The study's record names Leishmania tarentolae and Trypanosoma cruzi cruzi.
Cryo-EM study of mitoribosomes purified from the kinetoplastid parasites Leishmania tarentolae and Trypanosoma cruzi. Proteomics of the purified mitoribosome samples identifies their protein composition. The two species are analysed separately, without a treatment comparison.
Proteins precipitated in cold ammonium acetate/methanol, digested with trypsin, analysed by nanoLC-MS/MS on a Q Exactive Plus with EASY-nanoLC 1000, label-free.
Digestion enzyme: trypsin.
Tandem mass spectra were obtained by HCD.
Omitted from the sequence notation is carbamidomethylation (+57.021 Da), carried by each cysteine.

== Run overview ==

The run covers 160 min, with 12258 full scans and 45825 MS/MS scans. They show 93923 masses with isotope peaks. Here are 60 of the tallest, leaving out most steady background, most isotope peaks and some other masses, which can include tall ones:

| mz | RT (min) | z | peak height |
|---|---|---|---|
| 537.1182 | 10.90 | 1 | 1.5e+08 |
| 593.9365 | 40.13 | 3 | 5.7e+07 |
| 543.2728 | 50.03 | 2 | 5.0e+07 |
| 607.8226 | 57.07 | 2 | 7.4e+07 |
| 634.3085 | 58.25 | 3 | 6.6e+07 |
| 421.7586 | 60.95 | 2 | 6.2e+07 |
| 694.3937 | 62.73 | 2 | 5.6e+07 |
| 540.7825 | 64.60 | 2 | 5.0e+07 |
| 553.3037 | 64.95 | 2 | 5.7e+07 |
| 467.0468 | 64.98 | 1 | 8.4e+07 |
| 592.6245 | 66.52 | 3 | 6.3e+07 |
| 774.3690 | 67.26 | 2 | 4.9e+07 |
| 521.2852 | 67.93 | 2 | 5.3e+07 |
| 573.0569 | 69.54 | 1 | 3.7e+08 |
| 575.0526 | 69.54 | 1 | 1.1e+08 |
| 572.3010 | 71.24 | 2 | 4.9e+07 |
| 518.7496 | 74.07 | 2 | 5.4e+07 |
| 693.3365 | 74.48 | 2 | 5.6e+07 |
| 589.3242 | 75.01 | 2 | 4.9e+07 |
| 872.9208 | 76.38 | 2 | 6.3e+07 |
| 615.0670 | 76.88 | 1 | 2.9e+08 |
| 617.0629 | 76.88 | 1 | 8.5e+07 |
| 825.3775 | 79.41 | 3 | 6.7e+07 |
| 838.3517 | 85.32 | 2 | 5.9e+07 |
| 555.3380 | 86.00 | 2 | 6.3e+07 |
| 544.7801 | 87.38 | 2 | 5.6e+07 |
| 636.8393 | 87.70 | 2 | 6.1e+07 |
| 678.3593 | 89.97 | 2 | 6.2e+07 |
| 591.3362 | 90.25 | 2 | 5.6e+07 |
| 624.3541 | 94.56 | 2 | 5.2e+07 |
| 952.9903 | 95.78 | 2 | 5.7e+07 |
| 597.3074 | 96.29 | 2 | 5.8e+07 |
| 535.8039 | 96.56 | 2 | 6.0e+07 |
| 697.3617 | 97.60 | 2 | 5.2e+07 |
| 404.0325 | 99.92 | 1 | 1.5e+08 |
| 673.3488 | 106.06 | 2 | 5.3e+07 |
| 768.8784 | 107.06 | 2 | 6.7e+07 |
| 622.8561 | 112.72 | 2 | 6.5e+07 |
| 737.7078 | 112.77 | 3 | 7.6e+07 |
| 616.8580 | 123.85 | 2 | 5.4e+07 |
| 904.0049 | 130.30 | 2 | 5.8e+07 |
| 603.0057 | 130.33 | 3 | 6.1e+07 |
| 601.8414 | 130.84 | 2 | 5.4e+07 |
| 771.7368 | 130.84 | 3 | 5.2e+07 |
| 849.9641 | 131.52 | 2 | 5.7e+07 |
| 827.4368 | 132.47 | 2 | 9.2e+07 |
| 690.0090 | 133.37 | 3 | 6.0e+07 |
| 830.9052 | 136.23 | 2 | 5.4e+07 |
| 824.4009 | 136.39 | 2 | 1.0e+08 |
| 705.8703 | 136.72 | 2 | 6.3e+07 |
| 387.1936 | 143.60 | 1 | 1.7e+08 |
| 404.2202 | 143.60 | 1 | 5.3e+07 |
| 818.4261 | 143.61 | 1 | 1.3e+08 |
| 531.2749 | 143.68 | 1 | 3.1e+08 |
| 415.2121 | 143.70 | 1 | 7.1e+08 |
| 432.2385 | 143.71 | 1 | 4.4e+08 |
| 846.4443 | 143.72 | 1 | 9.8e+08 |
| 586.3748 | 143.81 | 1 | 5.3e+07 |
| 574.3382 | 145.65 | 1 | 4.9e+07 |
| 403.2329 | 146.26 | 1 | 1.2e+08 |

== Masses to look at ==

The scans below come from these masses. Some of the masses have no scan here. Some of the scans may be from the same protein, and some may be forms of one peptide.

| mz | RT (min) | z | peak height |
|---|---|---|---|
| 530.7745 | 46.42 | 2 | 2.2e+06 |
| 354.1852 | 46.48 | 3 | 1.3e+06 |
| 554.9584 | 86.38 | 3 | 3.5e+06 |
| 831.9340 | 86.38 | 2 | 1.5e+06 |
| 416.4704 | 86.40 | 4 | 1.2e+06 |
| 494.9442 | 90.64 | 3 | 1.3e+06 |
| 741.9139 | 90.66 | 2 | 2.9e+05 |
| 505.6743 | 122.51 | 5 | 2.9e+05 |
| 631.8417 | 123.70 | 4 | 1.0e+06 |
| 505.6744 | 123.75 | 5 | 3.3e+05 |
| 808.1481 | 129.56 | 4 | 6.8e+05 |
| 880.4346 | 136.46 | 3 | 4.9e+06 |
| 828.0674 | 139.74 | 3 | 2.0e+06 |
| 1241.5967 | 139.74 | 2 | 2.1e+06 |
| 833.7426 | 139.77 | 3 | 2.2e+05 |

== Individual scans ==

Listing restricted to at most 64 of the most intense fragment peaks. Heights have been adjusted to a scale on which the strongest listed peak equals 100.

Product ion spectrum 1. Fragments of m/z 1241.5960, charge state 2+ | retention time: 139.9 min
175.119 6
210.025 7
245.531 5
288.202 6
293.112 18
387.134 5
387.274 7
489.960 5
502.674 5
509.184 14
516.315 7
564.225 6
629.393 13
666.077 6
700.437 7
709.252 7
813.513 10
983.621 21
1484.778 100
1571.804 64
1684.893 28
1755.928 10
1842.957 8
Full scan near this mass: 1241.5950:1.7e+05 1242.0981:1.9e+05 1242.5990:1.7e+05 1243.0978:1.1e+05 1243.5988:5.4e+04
Peak annotations:
  175.119 y1
  288.202 y2
  387.274 y3
  516.315 y4
  629.393 y5
  700.437 y6
  813.513 y7
  983.621 y9
  1484.778 y13
  1571.804 y14
  1684.893 y15
  1755.928 y16
  1842.957 y17
  293.112 b2
  509.184 b4
  709.252 b6-H2O
  387.134 internal-PCE
ID: YETDMSALSPCEDGILALEVLR, 99%

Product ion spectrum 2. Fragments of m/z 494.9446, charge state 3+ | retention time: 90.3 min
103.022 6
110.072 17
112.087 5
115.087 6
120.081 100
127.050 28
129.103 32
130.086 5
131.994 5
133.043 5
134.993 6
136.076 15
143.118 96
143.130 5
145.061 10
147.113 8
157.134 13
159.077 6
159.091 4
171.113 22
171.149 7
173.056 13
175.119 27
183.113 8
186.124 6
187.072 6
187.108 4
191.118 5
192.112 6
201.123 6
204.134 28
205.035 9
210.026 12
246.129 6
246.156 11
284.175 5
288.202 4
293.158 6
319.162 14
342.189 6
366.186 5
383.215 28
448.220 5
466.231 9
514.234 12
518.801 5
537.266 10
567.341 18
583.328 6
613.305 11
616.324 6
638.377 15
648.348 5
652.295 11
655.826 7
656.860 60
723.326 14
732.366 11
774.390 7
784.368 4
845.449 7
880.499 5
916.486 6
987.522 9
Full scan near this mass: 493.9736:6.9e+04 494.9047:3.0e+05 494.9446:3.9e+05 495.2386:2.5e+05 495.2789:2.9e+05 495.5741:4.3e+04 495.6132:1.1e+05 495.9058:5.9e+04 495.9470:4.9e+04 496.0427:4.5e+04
Peak annotations:
  175.119 y1
  246.156 y2
  383.215 y3
  192.112 y3^2
  567.341 y5
  284.175 y5^2
  638.377 y6
  880.499 y8
  518.801 y9^2
  583.328 y10^2
  656.860 y11^2
  171.113 b2
  732.366 b6
  845.449 b7
  916.486 b8
  987.522 b9
  366.186 y3-NH3
  648.348 y11-NH3^2
  293.158 b5-H2O^2
  143.118 a2
  110.072 Imm-H
  112.087 Imm-R-NH3
  120.081 Imm-F
ID: AVFERELAALHAR, 99%
Likely interfering peptide: GDANRVFADAFDGK (3+, m/z 494.90): y1 147.113, b2 173.056, y2 204.134, y3 319.162, y4 466.231, b5 514.234, y5 537.266, b6 613.305, y6 652.295, y7 723.326

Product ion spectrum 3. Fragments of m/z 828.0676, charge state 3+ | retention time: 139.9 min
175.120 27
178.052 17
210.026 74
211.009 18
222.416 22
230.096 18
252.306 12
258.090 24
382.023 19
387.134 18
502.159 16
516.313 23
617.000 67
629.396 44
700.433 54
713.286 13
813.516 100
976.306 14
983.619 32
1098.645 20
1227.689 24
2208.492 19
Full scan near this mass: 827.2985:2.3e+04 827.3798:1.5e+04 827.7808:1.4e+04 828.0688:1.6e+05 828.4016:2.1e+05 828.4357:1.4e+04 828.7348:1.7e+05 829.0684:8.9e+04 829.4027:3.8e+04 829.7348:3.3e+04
Same neutral mass as scan 1, at another charge and at about the same time. Shared peaks include that scan's y1, y4, y5, y6, y7 and y9.
Peak annotations:
  175.120 y1
  516.313 y4
  629.396 y5
  700.433 y6
  813.516 y7
  983.619 y9
  1098.645 y10
  1227.689 y11
  230.096 internal-PC-CO
  258.090 internal-PC
  387.134 internal-PCE
  502.159 internal-PCED
ID: YETDMSALSPCEDGILALEVLR, 90%

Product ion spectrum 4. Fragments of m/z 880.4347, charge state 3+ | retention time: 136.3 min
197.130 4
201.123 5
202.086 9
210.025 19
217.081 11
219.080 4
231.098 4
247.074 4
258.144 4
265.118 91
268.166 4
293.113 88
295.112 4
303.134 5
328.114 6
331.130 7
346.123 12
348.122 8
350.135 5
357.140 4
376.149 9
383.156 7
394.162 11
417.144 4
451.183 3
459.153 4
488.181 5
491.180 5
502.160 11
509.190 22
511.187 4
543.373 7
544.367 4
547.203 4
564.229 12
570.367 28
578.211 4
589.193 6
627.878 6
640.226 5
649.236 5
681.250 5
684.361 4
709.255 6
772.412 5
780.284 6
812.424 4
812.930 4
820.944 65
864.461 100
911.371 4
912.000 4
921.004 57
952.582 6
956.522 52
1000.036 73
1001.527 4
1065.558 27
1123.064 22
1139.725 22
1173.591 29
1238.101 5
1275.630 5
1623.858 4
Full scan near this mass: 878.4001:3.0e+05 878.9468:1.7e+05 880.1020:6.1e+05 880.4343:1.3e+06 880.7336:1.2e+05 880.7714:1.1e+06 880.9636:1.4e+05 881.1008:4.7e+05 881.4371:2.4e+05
Peak annotations:
  543.373 y4
  1139.725 y10
  570.367 y10^2
  627.878 y11^2
  772.412 y13^2
  820.944 y14^2
  864.461 y15^2
  921.004 y16^2
  956.522 y17^2
  1000.036 y18^2
  1065.558 y19^2
  1123.064 y20^2
  1173.591 y21^2
  1238.101 y22^2
  293.113 b2
  394.162 b3
  509.190 b4
  640.226 b5
  911.371 b8
  952.582 y8-NH3
  1623.858 y14-NH3
  812.424 y14-NH3^2
  912.000 y16-H2O^2
  376.149 b3-H2O
  491.180 b4-H2O
  709.255 b6-H2O
  780.284 b7-H2O
  265.118 a2
  201.123 internal-LS
  217.081 internal-TD
  219.080 internal-MS
  231.098 internal-ET
  247.074 internal-DM
  328.114 internal-ETD-H2O
  346.123 internal-ETD
  348.122 internal-TDM
  502.160 internal-PCED
  812.930 y14-NH3^2 iso1
ID: YETDMSALSPCEDGILALEVLRR selected as M+1, 99%

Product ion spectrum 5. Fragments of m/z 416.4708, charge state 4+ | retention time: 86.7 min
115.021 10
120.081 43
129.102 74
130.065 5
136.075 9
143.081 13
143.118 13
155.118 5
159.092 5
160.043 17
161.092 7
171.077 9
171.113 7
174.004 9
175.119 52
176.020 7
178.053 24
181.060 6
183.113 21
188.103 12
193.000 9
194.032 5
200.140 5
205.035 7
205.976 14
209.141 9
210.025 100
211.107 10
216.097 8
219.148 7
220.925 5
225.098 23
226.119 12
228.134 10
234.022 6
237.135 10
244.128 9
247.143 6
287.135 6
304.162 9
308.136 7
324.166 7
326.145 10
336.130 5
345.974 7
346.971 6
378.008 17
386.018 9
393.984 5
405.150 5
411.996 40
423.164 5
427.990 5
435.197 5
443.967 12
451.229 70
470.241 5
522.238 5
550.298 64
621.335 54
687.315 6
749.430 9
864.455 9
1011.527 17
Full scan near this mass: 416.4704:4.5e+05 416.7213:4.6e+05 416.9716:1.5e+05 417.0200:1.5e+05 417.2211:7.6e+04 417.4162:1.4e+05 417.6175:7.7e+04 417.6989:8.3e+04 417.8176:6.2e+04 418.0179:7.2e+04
Peak annotations:
  175.119 y1
  304.162 y2
  451.229 y3
  226.119 y3^2
  550.298 y4
  621.335 y5
  749.430 y6
  864.455 y7
  1011.527 y8
  228.134 b2
  287.135 y2-NH3
  211.107 b2-NH3
  200.140 a2
  308.136 internal-TSH-H2O
  324.166 internal-SHV
  326.145 internal-TSH
  120.081 Imm-F
ID: LNTSHVFDKAVFER, 99%

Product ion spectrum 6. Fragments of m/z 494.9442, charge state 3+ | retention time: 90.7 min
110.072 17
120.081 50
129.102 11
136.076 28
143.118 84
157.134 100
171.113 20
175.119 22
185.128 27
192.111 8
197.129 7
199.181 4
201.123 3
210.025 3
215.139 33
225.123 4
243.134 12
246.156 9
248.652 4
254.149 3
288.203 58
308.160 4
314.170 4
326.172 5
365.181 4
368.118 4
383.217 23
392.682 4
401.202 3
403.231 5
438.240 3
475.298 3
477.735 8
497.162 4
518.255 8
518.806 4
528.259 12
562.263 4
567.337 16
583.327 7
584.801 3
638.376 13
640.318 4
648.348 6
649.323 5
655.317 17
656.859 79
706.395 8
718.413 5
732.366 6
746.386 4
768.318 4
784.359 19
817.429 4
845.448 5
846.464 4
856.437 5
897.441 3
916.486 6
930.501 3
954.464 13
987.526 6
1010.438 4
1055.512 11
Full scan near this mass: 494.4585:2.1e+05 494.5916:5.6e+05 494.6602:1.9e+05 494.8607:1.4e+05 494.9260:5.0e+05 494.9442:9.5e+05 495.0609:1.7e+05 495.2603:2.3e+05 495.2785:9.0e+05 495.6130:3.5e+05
The same precursor as scan 2 and at about the same time. Recurring here: that scan's y2, y3, y3^2, y5, y6, y9^2, y10^2 and y11^2.
Peak annotations:
  175.119 y1
  246.156 y2
  383.217 y3
  192.111 y3^2
  248.652 y4^2
  567.337 y5
  638.376 y6
  518.806 y9^2
  583.327 y10^2
  656.859 y11^2
  438.240 y11^3
  706.395 y12^2
  171.113 b2
  732.366 b6
  845.448 b7
  916.486 b8
  987.526 b9
  648.348 y11-NH3^2
  143.118 a2
  157.134 internal-LA-CO
  185.128 internal-LA
  215.139 internal-EL-CO
  225.123 internal-EL-H2O
  243.134 internal-EL
  314.170 internal-ELA
  562.263 internal-FERE
  110.072 Imm-H
  120.081 Imm-F
ID: AVFERELAALHAR, 99%

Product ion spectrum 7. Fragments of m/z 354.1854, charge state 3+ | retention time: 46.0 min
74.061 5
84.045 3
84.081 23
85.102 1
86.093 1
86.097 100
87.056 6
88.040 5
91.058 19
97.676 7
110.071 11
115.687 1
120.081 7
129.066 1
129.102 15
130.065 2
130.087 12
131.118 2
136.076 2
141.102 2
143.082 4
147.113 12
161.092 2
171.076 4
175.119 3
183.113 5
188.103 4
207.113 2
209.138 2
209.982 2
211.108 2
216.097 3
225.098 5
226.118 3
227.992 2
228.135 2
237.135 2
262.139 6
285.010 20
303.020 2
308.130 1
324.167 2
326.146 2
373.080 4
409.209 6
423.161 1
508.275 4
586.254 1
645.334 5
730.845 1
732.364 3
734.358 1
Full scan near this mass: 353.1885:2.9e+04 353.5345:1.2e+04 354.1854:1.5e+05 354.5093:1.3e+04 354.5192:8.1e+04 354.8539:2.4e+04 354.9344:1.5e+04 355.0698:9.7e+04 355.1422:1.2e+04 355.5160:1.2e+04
Compared with scan 5, this peptide measures about 602.32 Da lighter. Shared peaks include scan 5's b2. Shifted by that mass: scan 5's y6 to 147.113 (y1 here), y7 to 262.139 (y2 here), y8 to 409.209 (y3 here).
Peak annotations:
  147.113 y1
  74.061 y1^2
  262.139 y2
  409.209 y3
  508.275 y4
  645.334 y5
  732.364 y6
  228.135 b2
  129.102 y1-H2O
  130.087 y1-NH3
  211.108 b2-NH3
  188.103 internal-NT-CO
  209.138 internal-HV-CO
  216.097 internal-NT
  225.098 internal-SH
  237.135 internal-HV
  324.167 internal-SHV
  326.146 internal-TSH
  84.081 Imm-K-NH3
  86.097 Imm-L/I
  87.056 Imm-N
  88.040 Imm-D
  110.071 Imm-H
  120.081 Imm-F
ID: LNTSHVFDK, 99%

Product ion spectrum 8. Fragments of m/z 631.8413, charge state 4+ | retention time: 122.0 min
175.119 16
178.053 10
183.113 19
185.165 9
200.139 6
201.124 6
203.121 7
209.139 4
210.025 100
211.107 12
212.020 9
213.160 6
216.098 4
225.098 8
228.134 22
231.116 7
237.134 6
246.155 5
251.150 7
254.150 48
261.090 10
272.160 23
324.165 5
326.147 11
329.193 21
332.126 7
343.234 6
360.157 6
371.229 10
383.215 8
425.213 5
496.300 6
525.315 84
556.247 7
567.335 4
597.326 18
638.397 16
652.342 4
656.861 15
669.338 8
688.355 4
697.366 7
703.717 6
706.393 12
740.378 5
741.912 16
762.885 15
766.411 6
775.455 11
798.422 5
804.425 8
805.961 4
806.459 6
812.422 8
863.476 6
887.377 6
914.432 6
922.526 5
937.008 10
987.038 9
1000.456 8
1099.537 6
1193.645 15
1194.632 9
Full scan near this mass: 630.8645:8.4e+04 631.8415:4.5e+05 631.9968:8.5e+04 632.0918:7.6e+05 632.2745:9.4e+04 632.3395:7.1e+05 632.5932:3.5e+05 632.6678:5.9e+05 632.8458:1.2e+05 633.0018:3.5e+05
Against scan 5, the neutral mass is about 861.48 Da heavier. Shared peaks include scan 5's b2 and y1. Shifted by that mass, divided by the ion's charge: that scan's y3^2 to 656.861 (y11^2 here).
Peak annotations:
  175.119 y1
  246.155 y2
  383.215 y3
  496.300 y4
  567.335 y5
  656.861 y11^2
  706.393 y12^2
  741.912 y13^2
  805.961 y14^2
  863.476 y15^2
  937.008 y16^2
  703.717 y18^3
  766.411 y20^3
  804.425 y21^3
  228.134 b2
  652.342 b6
  914.432 b8
  211.107 b2-NH3
  1194.632 b11-H2O
  200.139 a2
  324.165 internal-SHV
  326.147 internal-TSH
  425.213 internal-TSHV
  806.459 y14^2 iso1
ID: LNTSHVFDKAVFERELAALHAR, 99%

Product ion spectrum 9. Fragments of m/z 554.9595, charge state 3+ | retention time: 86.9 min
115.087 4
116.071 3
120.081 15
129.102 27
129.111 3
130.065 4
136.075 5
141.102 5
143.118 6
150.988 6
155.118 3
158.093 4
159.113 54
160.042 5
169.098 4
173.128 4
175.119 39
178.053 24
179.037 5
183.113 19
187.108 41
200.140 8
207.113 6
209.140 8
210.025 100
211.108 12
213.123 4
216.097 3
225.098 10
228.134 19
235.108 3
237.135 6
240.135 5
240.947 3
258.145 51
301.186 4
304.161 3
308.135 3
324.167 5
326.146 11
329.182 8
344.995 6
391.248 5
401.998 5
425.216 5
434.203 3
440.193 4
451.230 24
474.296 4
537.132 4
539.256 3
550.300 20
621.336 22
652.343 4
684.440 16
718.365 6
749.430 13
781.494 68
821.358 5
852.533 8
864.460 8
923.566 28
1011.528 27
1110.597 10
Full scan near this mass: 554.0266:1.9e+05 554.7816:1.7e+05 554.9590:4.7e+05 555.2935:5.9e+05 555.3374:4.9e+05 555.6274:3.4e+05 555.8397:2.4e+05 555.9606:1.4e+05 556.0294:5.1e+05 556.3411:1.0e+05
Same neutral mass as scan 5, at another charge and at about the same time. Recurring here: scan 5's y1, y2, y3, y4, y5, y6, y7 and y8.
Peak annotations:
  175.119 y1
  304.161 y2
  451.230 y3
  550.300 y4
  621.336 y5
  749.430 y6
  864.460 y7
  1011.528 y8
  1110.597 y9
  718.365 y12^2
  228.134 b2
  329.182 b3
  652.343 b6
  158.093 y1-NH3
  434.203 y3-NH3
  211.108 b2-NH3
  200.140 a2
  301.186 a3
  308.135 internal-TSH-H2O
  324.167 internal-SHV
  326.146 internal-TSH
  425.216 internal-TSHV
  120.081 Imm-F
ID: LNTSHVFDKAVFER, 99%

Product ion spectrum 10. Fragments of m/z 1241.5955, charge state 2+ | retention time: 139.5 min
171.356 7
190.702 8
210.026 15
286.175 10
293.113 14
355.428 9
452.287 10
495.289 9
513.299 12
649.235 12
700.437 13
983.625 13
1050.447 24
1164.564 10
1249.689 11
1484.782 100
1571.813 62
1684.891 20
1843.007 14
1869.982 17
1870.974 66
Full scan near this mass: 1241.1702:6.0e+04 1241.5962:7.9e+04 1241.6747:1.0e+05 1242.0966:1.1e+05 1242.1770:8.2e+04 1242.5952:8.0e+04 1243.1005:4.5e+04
The same precursor as scan 1 and at about the same time. Recurring here: that scan's b2, y6, y9, y13, y14 and y15.
Peak annotations:
  700.437 y6
  983.625 y9
  1484.782 y13
  1571.813 y14
  1684.891 y15
  293.113 b2
ID: YETDMSALSPCEDGILALEVLR, 90%

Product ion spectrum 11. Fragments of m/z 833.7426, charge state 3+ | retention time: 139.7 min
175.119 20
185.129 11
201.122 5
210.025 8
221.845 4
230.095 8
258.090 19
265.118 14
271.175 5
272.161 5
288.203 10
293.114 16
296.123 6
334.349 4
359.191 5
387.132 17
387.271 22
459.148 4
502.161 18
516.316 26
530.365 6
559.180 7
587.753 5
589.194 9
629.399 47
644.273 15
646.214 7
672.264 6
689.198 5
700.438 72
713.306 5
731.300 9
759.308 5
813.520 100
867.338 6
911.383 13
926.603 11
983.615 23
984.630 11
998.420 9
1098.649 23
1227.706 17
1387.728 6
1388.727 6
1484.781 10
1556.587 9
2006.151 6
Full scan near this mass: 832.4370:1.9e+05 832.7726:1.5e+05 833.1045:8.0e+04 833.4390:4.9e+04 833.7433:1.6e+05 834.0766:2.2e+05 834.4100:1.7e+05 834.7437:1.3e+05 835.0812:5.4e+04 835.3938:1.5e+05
Peak annotations:
  175.119 y1
  288.203 y2
  387.271 y3
  516.316 y4
  629.399 y5
  700.438 y6
  813.520 y7
  926.603 y8
  983.615 y9
  1098.649 y10
  1227.706 y11
  1387.728 y12
  1484.781 y13
  293.114 b2
  271.175 y2-NH3
  265.118 a2
  185.129 internal-AL
  201.122 internal-LS
  230.095 internal-PC-CO
  258.090 internal-PC
  272.161 internal-SAL
  359.191 internal-SALS
  387.132 internal-PCE
  502.161 internal-PCED
  559.180 internal-PCEDG
  672.264 internal-PCEDGI
  1388.727 y12 iso1
ID: YETDM[Oxidation]SALSPCEDGILALEVLR selected as M+1, 90%

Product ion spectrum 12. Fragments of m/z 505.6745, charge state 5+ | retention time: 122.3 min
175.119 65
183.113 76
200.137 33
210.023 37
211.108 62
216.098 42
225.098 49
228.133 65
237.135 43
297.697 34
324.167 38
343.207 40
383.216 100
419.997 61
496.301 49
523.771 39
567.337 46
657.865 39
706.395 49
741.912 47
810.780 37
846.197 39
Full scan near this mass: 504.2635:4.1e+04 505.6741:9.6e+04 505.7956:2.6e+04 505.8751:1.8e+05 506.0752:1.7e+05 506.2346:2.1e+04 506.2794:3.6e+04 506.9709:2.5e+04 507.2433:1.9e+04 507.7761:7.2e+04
The same neutral mass as scan 8, in a different charge state and at about the same time. The peaks in common include scan 8's b2, y1, y3, y4, y5, y12^2 and y13^2.
Peak annotations:
  175.119 y1
  383.216 y3
  496.301 y4
  567.337 y5
  706.395 y12^2
  741.912 y13^2
  228.133 b2
  211.108 b2-NH3
  200.137 a2
  216.098 internal-NT
  225.098 internal-SH
  237.135 internal-HV
  324.167 internal-SHV
ID: LNTSHVFDKAVFERELAALHAR, 90%

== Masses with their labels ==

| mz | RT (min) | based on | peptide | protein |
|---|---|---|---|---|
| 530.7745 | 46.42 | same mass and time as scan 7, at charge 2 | LNTSHVFDK | Uncharacterized protein (A0A640KK59) |
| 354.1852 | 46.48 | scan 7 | LNTSHVFDK | Uncharacterized protein (A0A640KK59) |
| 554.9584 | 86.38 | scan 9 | LNTSHVFDKAVFER | Uncharacterized protein (A0A640KK59) |
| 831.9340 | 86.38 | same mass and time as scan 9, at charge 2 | LNTSHVFDKAVFER | Uncharacterized protein (A0A640KK59) |
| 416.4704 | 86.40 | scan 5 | LNTSHVFDKAVFER | Uncharacterized protein (A0A640KK59) |
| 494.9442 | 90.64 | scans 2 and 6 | AVFERELAALHAR | Uncharacterized protein (A0A640KK59) |
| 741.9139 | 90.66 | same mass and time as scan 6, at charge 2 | AVFERELAALHAR | Uncharacterized protein (A0A640KK59) |
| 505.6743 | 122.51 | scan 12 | LNTSHVFDKAVFERELAALHAR | Uncharacterized protein (A0A640KK59) |
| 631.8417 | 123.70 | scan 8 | LNTSHVFDKAVFERELAALHAR | Uncharacterized protein (A0A640KK59) |
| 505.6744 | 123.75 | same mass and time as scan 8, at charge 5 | LNTSHVFDKAVFERELAALHAR | Uncharacterized protein (A0A640KK59) |
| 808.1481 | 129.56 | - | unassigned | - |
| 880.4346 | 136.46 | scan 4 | YETDMSALSPCEDGILALEVLRR selected as M+1 | Uncharacterized protein (A0A640KK59) |
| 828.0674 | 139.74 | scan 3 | YETDMSALSPCEDGILALEVLR | Uncharacterized protein (A0A640KK59) |
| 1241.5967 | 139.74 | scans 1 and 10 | YETDMSALSPCEDGILALEVLR | Uncharacterized protein (A0A640KK59) |
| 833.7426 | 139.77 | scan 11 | YETDM[Oxidation]SALSPCEDGILALEVLR selected as M+1 | Uncharacterized protein (A0A640KK59) |

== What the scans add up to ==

- Scans 1, 2, 3, 4, 5, 6, 7, 8, 9, 10, 11 and 12: 6 peptides of Uncharacterized protein (LtaPh_2706400, A0A640KK59). These scans cover residues 204-248 of its 891 residues.